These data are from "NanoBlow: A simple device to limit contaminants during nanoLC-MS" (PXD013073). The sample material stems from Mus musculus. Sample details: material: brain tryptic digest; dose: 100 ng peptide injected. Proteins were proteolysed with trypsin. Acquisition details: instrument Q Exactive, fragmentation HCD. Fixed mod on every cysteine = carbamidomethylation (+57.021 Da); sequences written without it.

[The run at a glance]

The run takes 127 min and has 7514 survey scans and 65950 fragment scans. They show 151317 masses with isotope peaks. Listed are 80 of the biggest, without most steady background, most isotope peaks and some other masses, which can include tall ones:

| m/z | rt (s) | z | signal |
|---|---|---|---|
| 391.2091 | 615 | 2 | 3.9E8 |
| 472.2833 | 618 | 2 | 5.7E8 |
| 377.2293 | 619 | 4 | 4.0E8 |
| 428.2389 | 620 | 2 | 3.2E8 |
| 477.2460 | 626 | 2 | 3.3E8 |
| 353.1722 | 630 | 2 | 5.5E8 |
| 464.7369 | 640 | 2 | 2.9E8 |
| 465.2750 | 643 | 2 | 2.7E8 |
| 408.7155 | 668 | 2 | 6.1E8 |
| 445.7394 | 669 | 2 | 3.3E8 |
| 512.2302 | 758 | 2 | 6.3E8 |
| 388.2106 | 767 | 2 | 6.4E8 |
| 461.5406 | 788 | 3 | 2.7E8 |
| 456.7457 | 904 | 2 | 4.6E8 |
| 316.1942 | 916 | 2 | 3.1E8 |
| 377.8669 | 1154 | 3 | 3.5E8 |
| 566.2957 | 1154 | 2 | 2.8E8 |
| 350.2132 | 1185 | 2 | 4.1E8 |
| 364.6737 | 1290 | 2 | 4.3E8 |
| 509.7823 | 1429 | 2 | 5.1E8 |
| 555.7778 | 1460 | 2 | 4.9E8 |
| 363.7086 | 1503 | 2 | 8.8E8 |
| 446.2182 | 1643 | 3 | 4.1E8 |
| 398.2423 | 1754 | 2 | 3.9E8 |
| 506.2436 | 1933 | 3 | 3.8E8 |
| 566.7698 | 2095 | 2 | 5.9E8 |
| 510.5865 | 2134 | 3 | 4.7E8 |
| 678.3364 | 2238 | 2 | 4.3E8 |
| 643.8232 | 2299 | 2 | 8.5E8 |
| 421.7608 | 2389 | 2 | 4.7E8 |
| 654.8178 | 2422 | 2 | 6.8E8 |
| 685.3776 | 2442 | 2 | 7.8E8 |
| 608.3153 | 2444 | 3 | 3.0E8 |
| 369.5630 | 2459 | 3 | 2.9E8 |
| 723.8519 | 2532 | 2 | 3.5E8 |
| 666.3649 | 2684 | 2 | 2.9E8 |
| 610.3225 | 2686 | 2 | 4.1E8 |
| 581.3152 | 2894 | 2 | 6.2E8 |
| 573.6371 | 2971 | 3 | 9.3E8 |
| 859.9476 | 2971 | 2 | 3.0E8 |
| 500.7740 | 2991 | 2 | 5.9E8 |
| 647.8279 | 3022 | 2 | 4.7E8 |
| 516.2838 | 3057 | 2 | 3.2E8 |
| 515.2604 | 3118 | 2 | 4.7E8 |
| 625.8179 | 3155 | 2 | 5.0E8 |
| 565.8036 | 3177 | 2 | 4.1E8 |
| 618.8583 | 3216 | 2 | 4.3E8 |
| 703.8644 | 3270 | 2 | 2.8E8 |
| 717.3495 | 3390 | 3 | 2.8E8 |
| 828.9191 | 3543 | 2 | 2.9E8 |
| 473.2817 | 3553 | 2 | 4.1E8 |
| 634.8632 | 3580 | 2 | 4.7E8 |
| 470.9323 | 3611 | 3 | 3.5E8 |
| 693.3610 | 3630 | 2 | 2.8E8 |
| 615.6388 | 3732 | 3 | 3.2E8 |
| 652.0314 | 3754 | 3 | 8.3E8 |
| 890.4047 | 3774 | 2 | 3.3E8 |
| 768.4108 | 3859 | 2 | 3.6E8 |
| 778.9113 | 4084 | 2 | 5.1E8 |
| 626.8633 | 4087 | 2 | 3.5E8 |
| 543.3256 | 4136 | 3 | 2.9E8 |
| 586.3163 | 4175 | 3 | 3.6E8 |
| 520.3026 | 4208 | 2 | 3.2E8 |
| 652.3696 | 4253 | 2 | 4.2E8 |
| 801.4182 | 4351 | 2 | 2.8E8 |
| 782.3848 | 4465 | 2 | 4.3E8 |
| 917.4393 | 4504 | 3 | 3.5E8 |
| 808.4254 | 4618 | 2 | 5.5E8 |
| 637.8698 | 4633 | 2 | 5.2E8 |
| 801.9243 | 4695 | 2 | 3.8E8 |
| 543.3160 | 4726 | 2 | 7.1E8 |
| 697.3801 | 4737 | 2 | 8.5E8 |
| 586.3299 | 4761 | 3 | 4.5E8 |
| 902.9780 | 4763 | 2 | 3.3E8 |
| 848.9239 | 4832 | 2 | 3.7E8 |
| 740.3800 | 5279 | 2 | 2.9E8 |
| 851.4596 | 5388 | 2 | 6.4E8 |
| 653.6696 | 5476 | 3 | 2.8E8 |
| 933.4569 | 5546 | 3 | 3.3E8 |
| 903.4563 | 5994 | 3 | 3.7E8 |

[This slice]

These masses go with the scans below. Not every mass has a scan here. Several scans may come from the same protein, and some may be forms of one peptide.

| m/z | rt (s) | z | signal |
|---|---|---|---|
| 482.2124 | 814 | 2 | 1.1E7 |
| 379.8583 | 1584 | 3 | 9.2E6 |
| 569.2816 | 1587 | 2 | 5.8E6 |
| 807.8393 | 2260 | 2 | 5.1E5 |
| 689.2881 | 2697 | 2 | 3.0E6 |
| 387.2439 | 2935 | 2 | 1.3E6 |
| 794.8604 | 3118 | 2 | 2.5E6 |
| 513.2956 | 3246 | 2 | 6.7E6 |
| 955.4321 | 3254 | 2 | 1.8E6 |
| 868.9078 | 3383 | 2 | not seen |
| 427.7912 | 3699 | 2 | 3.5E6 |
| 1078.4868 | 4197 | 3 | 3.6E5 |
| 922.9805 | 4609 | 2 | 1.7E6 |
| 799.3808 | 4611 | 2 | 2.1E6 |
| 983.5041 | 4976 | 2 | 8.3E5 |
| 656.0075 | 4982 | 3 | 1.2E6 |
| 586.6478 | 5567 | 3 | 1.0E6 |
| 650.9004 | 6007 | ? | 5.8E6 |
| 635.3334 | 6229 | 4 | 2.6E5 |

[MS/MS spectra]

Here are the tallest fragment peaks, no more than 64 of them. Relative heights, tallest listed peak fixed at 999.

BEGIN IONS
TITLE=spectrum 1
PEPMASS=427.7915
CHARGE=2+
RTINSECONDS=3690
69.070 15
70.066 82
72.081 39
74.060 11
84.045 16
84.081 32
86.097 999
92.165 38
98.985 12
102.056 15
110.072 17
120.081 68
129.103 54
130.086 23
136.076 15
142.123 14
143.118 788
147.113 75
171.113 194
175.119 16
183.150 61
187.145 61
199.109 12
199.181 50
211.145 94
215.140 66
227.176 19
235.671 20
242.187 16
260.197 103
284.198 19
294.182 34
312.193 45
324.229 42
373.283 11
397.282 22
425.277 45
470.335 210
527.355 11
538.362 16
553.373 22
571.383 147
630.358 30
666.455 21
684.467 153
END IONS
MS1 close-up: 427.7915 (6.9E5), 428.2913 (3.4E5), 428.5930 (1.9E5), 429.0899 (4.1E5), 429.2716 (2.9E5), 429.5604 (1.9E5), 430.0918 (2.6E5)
Assignments: y1 +K 147.113, y2 +I 260.197, y3 +I 373.283, y4 +P 470.335, y4(2+) 235.671, y5 +T 571.383, y6 +I 684.467, b2 +GL 171.113, b3 +I 284.198, y1-H2O 129.103, y1-NH3 130.086, y2-H2O 242.187, y5-H2O 553.373, y6-H2O 666.455, a2 143.118, int PI-CO 183.150, int IT-CO 187.145, int TP 199.109, int LI-CO 199.181, int PI 211.145, int IT 215.140, int LI 227.176, int ITP-H2O 294.182, int ITP 312.193, int PII 324.229, int LITP 425.277, immonium P 70.066, immonium T 74.060, immonium K-NH3 84.081, immonium L/I 86.097
Call: GLITPIIK (firm, 99%)

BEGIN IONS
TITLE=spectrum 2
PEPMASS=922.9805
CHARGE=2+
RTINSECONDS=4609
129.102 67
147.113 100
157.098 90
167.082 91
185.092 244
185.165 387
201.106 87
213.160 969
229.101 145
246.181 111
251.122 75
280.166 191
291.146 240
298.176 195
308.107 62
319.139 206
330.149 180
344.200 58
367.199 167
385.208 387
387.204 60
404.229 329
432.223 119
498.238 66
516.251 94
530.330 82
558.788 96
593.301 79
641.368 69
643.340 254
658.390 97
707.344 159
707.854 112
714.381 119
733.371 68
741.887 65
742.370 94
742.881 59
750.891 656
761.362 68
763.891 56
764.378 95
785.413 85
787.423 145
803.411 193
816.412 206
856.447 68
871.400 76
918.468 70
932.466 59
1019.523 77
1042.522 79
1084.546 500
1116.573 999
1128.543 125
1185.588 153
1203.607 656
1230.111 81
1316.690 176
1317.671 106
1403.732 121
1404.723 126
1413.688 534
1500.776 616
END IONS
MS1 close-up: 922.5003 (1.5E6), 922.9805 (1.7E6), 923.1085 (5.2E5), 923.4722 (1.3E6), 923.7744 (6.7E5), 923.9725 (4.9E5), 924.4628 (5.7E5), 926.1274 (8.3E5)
Assignments: y1 +K 147.113, y2 +V 246.181, y5 +GNI 530.330, y6 +Q 658.390, y8 +ME 918.468, y9 +T 1019.523, y10 +P 1116.573, y10(2+) 558.788, y11 +S 1203.607, y12 +L 1316.690, y13 +S 1403.732, y14 +P 1500.776, y14(2+) 750.891, y15(2+) +M 816.412, b2 +VL 213.160, b3 +M 344.200, b6 +PSL 641.368, y1-H2O 129.102, y11-H2O 1185.588, y11-H2O(2+) 593.301, y14-H2O(2+) 741.887, a2 185.165, int PS-CO 157.098, int PS-H2O 167.082, int PS 185.092, int MP-CO 201.106, int MP 229.101, int PSL-H2O 280.166, int PSL 298.176, int PTM 330.149, int PSLS 385.208
Call: VLMPSLSPTMEQGNIVK isolated at M+1 (good, 90%)

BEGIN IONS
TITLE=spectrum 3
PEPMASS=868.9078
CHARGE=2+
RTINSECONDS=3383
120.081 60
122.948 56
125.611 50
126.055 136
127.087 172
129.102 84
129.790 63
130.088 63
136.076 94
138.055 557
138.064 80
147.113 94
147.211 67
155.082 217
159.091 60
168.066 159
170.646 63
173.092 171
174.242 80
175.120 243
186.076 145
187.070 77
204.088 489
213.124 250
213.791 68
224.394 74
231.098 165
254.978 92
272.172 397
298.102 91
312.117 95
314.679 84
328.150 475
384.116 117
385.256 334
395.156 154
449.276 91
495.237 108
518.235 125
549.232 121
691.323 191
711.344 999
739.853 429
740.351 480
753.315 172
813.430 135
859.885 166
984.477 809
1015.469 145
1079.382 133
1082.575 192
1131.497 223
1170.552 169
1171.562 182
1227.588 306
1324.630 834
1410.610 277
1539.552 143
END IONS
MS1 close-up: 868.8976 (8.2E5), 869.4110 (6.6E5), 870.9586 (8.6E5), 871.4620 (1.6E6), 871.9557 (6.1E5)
Assignments: y1 +R 175.120, y2 +P 272.172, y3 +L 385.256, y9 984.477, y10 +W 1170.552, y11 +G 1227.588, y12 +P 1324.630, y13(2+) +P 711.344, y14(2+) +G 739.853, b7 753.315, b3-H2O 298.102, b4-H2O 395.156, b6-H2O 549.232, a2 231.098, p-H2O(2+) 859.885, int GP-CO 127.087, int GP 155.082, int EG 187.070, immonium W 159.091, y14(2+)+i 740.351, y10+i 1171.562
Call: EEGPPGWDGPSQDLPR (firm, 99%)

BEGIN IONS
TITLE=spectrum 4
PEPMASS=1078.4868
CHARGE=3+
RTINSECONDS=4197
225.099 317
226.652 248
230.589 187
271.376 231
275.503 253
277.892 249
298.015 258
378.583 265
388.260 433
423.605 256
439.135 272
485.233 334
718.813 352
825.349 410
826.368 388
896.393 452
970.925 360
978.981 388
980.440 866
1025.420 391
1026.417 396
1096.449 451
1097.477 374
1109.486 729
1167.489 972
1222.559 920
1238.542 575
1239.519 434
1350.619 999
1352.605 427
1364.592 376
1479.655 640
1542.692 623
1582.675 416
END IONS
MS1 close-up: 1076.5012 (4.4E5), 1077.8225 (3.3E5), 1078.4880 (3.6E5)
Assignments: y3 +LQK 388.260, y8 980.440, y9 +E 1109.486, y10 +L 1222.559, y12 +GA 1350.619, y13 +E 1479.655, b2 +SH 225.099, b8 825.349, b10 +AE 1025.420, b11 +A 1096.449, b12 +A 1167.489, b13 +A 1238.542, b16 +SEQ 1582.675, b15-H2O(2+) 718.813, b10+i 1026.417
Call: SHVDEAGEAEAAASEQGLEGALECSDETLQK isolated at M+2 (good, 85%)

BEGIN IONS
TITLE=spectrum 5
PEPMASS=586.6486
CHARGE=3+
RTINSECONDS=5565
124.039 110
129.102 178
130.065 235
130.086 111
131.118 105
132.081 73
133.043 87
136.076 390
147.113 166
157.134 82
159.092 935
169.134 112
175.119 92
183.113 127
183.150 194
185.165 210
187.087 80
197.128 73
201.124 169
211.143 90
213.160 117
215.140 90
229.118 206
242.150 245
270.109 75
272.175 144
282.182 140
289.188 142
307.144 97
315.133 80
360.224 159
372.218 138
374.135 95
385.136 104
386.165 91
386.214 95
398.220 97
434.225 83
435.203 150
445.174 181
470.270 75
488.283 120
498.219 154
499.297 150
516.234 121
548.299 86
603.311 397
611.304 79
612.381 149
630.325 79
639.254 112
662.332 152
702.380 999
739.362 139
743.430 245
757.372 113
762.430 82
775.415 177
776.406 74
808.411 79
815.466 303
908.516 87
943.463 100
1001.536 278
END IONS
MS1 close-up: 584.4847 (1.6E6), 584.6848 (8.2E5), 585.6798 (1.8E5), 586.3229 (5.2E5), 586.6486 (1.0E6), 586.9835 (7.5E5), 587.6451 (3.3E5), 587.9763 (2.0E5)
Assignments: y1 +K 147.113, y3 +AA 289.188, y4 +A 360.224, y5 +Q 488.283, y6 +D 603.311, y7 +V 702.380, y8 +I 815.466, y9 +W 1001.536, b2 +LD 229.118, b5 +EGT 516.234, b7 +IQ 757.372, b8 +W 943.463, y1-H2O 129.102, y1-NH3 130.086, b5-H2O 498.219, b6-H2O 611.304, b7-H2O 739.362, a2 201.124, int IV-CO 185.165, int TI-H2O 197.128, int IV 213.160, int TI 215.140, int IQ 242.150, int DQA 315.133, int DQAA 386.165, immonium W 159.092
Call: LDEGTIQWIVDQAAAK (firm, 99%)

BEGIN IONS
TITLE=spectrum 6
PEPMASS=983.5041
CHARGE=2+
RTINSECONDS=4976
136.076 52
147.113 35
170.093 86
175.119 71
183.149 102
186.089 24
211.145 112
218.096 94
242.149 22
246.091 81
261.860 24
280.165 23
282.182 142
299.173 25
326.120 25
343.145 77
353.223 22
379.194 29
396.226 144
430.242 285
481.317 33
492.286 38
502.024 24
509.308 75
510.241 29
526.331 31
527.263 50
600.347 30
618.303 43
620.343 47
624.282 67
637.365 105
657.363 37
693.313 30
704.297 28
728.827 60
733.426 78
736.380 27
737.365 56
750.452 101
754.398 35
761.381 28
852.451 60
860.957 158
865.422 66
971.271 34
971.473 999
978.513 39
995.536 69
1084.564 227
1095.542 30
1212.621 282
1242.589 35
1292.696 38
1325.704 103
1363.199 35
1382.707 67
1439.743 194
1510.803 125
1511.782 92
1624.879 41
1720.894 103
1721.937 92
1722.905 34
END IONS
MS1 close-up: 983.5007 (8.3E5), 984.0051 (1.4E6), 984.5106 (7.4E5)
Assignments: y1 +R 175.119, y4 +PSA 430.242, y6 +GL 600.347, y9 +PNC 971.473, y10 +I 1084.564, y11 +Q 1212.621, y12 +L 1325.704, y13 +N 1439.743, y14 +A 1510.803, y16 +PL 1720.894, y16(2+) 860.957, b2 +NM 246.091, b3 +P 343.145, b5 +LA 527.263, b7 +NL 754.398, b9 +QI 995.536, y16-NH3(2+) 852.451, b3-NH3 326.120, b5-NH3 510.241, b6-NH3 624.282, b7-H2O 736.380, b7-NH3 737.365, b8-NH3 865.422, b9-NH3 978.513, a2 218.096, int PL-CO 183.149, int AN 186.089, int PL 211.145, int LQ 242.149, int PLA 282.182, int LAN 299.173, int PLAN 396.226, int PLANL 509.308, int PLANLQ 637.365
Call: NMPLANLQIPNCGLPSAR (firm, 99%)

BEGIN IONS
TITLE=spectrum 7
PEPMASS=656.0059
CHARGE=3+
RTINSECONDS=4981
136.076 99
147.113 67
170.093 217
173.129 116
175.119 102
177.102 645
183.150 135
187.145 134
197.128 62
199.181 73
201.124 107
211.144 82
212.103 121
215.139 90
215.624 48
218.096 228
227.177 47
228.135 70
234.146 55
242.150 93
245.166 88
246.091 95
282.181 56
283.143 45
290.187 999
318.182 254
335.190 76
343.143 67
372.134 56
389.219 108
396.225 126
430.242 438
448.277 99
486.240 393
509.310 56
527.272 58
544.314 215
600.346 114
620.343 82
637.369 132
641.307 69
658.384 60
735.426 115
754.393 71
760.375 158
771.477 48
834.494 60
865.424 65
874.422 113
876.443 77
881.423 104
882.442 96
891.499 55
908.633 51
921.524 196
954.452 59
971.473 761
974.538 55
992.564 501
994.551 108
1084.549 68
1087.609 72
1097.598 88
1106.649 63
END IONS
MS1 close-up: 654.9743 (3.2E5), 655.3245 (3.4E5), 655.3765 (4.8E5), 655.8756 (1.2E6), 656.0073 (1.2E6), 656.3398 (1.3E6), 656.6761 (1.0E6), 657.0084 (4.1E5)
The same neutral mass as scan 6, at another charge and at about the same time. The peaks in common include scan 6's b2, b3, b7, y1, y4, y6, y9 and y10.
Assignments: y1 +R 175.119, y4 +PSA 430.242, y4(2+) 215.624, y6 +GL 600.346, y7 +C 760.375, y8 +N 874.422, y9 +P 971.473, y9(2+) 486.240, y10 +I 1084.549, b2 +NM 246.091, b3 +P 343.143, b6 +LAN 641.307, b7 +L 754.393, b8 +Q 882.442, y9-NH3 954.452, b8-NH3 865.424, a2 218.096, int PLA 282.181, int PNC 372.134, int PLAN 396.225, int PLANL 509.310, int PLANLQ 637.369
Call: NMPLANLQIPNCGLPSAR (firm, 99%)

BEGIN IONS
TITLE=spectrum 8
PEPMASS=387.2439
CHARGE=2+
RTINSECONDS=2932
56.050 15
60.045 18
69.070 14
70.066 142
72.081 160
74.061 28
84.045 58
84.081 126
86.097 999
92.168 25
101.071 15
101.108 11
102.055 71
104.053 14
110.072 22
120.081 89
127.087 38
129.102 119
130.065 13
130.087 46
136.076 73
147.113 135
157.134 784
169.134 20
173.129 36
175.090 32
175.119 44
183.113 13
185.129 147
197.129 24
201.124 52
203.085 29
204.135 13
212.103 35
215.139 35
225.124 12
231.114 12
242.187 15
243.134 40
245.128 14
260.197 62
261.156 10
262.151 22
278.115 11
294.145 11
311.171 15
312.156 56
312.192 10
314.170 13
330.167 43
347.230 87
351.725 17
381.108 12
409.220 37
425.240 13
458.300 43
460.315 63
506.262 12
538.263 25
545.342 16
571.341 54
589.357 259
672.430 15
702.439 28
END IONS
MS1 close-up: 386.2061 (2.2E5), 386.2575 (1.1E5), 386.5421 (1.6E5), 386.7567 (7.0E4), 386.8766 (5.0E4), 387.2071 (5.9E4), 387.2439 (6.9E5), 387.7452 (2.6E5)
Assignments: y1 +K 147.113, y2 +L 260.197, y3 +S 347.230, y4 +L 460.315, y5 +E 589.357, y6 +I 702.439, y6(2+) 351.725, b2 +AI 185.129, b3 +E 314.170, y1-H2O 129.102, y1-NH3 130.087, y2-H2O 242.187, y5-H2O 571.341, a2 157.134, int LS-CO 173.129, int LS-H2O 183.113, int LS 201.124, int IE-CO 215.139, int IE-H2O 225.124, int IE 243.134, int ELS-H2O 312.156, int ELS 330.167, immonium S 60.045, immonium E-H2O 84.045, immonium K-NH3 84.081, immonium L/I 86.097, immonium K 101.108, immonium E 102.055
Call: AIELSLK (firm, 99%)

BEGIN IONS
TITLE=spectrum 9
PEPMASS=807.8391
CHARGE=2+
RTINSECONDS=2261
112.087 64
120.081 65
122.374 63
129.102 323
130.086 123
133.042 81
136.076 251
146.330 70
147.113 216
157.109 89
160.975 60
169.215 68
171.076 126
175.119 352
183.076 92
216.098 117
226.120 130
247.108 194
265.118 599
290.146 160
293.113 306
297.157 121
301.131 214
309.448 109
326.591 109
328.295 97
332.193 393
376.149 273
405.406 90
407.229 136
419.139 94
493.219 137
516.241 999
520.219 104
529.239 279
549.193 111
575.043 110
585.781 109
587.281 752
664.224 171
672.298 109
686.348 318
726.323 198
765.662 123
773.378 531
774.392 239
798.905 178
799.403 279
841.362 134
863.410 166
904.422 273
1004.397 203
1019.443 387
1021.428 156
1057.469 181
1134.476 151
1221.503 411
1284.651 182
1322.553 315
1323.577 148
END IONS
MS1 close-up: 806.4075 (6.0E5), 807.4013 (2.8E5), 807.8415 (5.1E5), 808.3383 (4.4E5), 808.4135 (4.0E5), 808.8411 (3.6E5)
Assignments: y1 +R 175.119, y2 +D 290.146, y4 +PE 516.241, y5 +A 587.281, y6 +V 686.348, y7 +S 773.378, y8 +M 904.422, y9 +D 1019.443, y10 +D 1134.476, y11 +S 1221.503, y12 +T 1322.553, b2 +EY 293.113, y1-H2O 157.109, b3-H2O 376.149, a2 265.118, int TSDD 419.139, immonium R-NH3 112.087, immonium Y 136.076
Call: EYTSDDMSVAPEDR (firm, 99%)

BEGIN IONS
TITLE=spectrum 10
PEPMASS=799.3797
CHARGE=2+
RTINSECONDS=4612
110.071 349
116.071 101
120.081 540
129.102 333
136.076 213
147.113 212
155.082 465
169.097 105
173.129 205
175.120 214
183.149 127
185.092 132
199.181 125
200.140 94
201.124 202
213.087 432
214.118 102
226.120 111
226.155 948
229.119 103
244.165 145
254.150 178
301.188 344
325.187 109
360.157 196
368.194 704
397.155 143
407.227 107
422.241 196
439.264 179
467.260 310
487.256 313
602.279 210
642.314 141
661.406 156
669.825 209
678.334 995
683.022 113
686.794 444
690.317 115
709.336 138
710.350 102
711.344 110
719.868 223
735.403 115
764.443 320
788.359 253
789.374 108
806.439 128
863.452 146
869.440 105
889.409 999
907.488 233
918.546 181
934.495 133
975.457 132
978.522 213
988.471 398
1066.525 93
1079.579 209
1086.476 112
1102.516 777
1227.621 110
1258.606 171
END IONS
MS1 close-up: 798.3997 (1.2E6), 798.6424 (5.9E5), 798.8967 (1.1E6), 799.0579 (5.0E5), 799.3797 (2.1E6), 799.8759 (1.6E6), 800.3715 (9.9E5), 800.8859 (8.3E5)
Assignments: y1 +K 147.113, y2 +P 244.165, y3 +G 301.188, y5 +GE 487.256, y6 +D 602.279, y7 +W 788.359, y8 +T 889.409, y9 +V 988.471, y10 +N 1102.516, y12 +GV 1258.606, y13(2+) +P 678.334, b4 397.155, b7 +VNV 709.336, y1-H2O 129.102, y2-H2O 226.155, y13-NH3(2+) 669.825, int PGV 254.150, int PGVN 368.194, int PGVNV 467.260
Call: (pyro)-QMPGVNVTWDGEGPK (firm, 99%)

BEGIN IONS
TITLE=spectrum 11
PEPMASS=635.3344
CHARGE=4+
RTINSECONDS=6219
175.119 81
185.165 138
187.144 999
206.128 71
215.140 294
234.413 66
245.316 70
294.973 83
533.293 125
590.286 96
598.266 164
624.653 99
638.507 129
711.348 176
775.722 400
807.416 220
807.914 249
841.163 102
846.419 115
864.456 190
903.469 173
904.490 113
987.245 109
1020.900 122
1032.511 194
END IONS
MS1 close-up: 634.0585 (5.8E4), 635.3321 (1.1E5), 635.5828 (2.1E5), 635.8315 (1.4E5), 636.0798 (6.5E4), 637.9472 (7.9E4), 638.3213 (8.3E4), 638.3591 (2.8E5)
Assignments: y5 533.293, y9 903.469, y10 +E 1032.511, y15(2+) 807.416, b2 +TL 215.140, a2 187.144, int PSFHLE 711.348, y15(2+)+i 807.914
Call: TLLTDMHLPSFHLEDALASIGEK (tentative, 60%)

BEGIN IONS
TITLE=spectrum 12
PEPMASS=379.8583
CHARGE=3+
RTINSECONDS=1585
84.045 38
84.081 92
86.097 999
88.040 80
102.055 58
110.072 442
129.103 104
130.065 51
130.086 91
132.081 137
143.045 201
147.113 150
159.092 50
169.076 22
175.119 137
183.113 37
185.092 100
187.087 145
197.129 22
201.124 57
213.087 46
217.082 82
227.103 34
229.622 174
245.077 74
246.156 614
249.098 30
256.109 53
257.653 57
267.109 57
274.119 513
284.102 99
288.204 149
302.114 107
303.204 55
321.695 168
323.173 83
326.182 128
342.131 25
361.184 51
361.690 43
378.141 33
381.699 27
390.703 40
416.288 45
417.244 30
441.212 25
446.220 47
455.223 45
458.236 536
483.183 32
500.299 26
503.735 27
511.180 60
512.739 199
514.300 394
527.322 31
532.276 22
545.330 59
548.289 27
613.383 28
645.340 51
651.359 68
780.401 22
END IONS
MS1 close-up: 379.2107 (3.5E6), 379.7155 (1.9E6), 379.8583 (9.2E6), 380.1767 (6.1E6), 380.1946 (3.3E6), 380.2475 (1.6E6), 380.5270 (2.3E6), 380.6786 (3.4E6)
Assignments: y1 +R 175.119, y2 +L 288.204, y3 +E 417.244, y4 +P 514.300, y4(2+) 257.653, y5 +H 651.359, y5(2+) 326.182, y6 +E 780.401, y6(2+) 390.703, y7(2+) +E 455.223, y8(2+) +D 512.739, y6-H2O(2+) 381.699, y7-H2O(2+) 446.220, y8-H2O(2+) 503.735, a2 201.124, int DEEH 511.180, immonium E-H2O 84.045, immonium L/I 86.097, immonium D 88.040, immonium E 102.055, immonium H 110.072
Call: LDEEHPELR (firm, 99%)
Looks chimeric with: DPELGVK (2+, m/z 379.21): y1 147.113, b2 213.087, y3 303.204, b3 342.131, y4 416.288, y5 545.330

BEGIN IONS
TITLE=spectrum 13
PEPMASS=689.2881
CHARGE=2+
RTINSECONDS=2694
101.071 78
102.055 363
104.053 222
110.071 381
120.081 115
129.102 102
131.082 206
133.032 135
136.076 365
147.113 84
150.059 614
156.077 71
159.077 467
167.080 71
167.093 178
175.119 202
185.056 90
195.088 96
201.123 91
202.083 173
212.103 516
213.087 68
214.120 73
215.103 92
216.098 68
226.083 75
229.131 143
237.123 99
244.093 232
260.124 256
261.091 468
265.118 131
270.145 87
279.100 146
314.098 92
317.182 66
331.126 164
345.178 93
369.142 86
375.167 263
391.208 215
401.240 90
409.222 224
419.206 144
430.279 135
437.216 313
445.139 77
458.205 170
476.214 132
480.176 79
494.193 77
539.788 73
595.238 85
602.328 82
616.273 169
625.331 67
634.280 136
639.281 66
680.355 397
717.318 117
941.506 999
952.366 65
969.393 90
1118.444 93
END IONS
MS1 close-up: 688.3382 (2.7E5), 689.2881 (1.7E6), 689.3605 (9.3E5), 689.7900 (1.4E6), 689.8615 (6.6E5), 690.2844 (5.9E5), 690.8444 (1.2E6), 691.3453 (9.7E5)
Assignments: y1 +M 150.059, y2 +E 279.100, y4 +SN 480.176, y9 1118.444, b2 +SA 159.077, b3 +T 260.124, b6 +PNY 634.280, y2-H2O 261.091, b6-H2O 616.273, b7-H2O 717.318, a2 131.082, int ATP 270.145, int SNE 331.126, int PNY 375.167, int TPNY 476.214, int PNYTY 639.281, immonium E 102.055, immonium M 104.053, immonium Y 136.076
Call: SATPNYTYSNEM (firm, 99%)

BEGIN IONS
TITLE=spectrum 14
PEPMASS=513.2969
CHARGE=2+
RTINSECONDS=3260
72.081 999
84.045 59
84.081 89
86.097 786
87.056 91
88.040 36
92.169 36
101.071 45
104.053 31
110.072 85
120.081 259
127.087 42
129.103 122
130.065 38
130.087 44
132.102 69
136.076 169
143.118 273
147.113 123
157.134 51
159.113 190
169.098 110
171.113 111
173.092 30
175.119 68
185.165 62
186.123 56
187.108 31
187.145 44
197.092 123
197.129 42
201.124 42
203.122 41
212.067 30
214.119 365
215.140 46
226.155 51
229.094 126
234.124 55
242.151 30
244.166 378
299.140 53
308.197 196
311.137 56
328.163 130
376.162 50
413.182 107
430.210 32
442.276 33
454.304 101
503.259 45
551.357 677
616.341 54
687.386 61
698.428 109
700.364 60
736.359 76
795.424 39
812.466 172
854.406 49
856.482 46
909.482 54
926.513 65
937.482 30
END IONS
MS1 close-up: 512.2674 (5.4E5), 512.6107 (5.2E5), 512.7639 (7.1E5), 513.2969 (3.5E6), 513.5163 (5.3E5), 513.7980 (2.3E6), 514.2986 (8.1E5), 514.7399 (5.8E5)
Assignments: y1 +K 147.113, y2 +P 244.166, y4 +PL 454.304, y5 +P 551.357, y6 +F 698.428, y7 +N 812.466, y8 +N 926.513, b2 +VN 214.119, b3 +N 328.163, y1-H2O 129.103, y1-NH3 130.087, y2-H2O 226.155, y8-NH3 909.482, b2-NH3 197.092, b3-NH3 311.137, a2 186.123, int NN 229.094, int PPL 308.197, int NNF 376.162, immonium V 72.081, immonium K-NH3 84.081, immonium L/I 86.097, immonium N 87.056, immonium F 120.081
Call: VNNFPPLPK (firm, 99%)

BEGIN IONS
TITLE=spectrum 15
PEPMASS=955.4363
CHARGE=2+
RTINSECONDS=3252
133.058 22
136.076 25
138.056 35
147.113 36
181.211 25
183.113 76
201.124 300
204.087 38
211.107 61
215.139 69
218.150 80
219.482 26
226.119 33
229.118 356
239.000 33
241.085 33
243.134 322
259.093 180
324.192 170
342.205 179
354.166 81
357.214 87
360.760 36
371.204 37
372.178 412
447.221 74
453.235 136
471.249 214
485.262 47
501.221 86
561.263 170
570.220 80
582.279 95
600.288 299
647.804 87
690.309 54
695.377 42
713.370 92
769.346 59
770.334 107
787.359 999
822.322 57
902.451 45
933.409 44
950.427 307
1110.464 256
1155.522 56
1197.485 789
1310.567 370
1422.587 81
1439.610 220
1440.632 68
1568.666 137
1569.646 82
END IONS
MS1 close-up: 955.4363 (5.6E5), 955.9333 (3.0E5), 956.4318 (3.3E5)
Assignments: y1 +K 147.113, y2 +A 218.150, y4 +ND 447.221, y5 +N 561.263, y6 +E 690.309, y7 +P 787.359, y8 +Y 950.427, y9 +C 1110.464, y10 +S 1197.485, y11 +I 1310.567, y12 +E 1439.610, y13 +E 1568.666, b2 +EV 229.118, b3 +L 342.205, b4 +E 471.249, b5 +E 600.288, b6 +I 713.370, y7-H2O 769.346, y7-NH3 770.334, y8-NH3 933.409, y12-NH3 1422.587, b2-H2O 211.107, b3-H2O 324.192, b4-H2O 453.235, b5-H2O 582.279, a2 201.124, int LE-CO 215.139, int EE-H2O 241.085, int LE 243.134, int EE 259.093, int LEE-H2O 354.166, int LEE 372.178, int LEEI 485.262, int PENND 570.220, immonium Y 136.076
Call: EVLEEISCYPENNDAK (firm, 99%)

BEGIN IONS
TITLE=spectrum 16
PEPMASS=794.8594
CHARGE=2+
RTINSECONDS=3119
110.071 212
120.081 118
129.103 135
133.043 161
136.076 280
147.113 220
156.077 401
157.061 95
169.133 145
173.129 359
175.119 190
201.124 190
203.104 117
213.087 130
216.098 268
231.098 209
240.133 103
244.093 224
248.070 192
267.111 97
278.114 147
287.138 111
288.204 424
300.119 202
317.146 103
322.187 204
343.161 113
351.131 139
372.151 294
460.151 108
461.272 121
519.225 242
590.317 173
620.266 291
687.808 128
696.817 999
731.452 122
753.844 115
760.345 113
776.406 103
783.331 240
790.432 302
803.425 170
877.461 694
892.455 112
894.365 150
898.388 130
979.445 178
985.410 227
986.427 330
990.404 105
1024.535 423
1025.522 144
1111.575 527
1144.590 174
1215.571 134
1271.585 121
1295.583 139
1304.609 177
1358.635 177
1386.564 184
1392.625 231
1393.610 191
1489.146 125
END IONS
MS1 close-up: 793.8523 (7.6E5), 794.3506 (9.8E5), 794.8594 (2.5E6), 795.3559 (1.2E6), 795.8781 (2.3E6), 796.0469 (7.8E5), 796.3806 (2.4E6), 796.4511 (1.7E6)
Assignments: y1 +K 147.113, y4 +NTV 461.272, y5 +E 590.317, y7 +SL 790.432, y8 +S 877.461, y9 +F 1024.535, y10 +S 1111.575, y11 +C 1271.585, y12 +S 1358.635, b2 +ET 231.098, y1-H2O 129.103, b2-H2O 213.087, b3-H2O 300.119, b4-H2O 460.151, a2 203.104, immonium F 120.081, immonium C(cam) 133.043
Call: ETSCSFSSLENTVK (firm, 99%)

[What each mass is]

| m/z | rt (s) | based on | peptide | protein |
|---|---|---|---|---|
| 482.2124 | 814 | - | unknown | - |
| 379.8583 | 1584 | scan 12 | LDEEHPELR | Scrn1 |
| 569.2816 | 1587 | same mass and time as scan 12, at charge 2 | LDEEHPELR | Scrn1 |
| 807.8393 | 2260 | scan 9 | EYTSDDMSVAPEDR | Arfgef1 |
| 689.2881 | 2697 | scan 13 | SATPNYTYSNEM | Scamp5 |
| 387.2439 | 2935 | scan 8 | AIELSLK | Stam |
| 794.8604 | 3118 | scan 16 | ETSCSFSSLENTVK | Ipcef1 (or a close relative) |
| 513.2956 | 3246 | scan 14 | VNNFPPLPK | Scamp5 |
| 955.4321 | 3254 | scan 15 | EVLEEISCYPENNDAK | Cask |
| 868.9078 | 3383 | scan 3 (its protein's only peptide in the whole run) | EEGPPGWDGPSQDLPR | Cuedc2 (rests on one peptide) |
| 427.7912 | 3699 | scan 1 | GLITPIIK | Pdhx |
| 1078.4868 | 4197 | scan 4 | SHVDEAGEAEAAASEQGLEGALECSDETLQK isolated at M+2 | Tcp11l1 |
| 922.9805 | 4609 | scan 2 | VLMPSLSPTMEQGNIVK isolated at M+1 | Pdhx |
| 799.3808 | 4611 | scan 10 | (pyro)-QMPGVNVTWDGEGPK | Pdhx |
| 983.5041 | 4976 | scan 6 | NMPLANLQIPNCGLPSAR | Ntrk2 |
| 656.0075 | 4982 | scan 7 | NMPLANLQIPNCGLPSAR | Ntrk2 |
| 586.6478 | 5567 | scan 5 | LDEGTIQWIVDQAAAK | Sbf1 |
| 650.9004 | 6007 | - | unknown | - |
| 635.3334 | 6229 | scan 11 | TLLTDMHLPSFHLEDALASIGEK (uncertain) | Tcp11l1, if the peptide is right |

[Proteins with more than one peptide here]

- Scans 1, 2 and 10: 3 peptides of Pyruvate dehydrogenase protein X component, mitochondrial (Pdhx, Q8BKZ9). These scans cover residues 59-75, 342-356 and 372-379 of its 501 residues.
- Scans 13 and 14: 2 peptides of Secretory carrier-associated membrane protein 5 (Scamp5, Q9JKD3). These scans cover residues 5-13 and 224-235 of its 235 residues.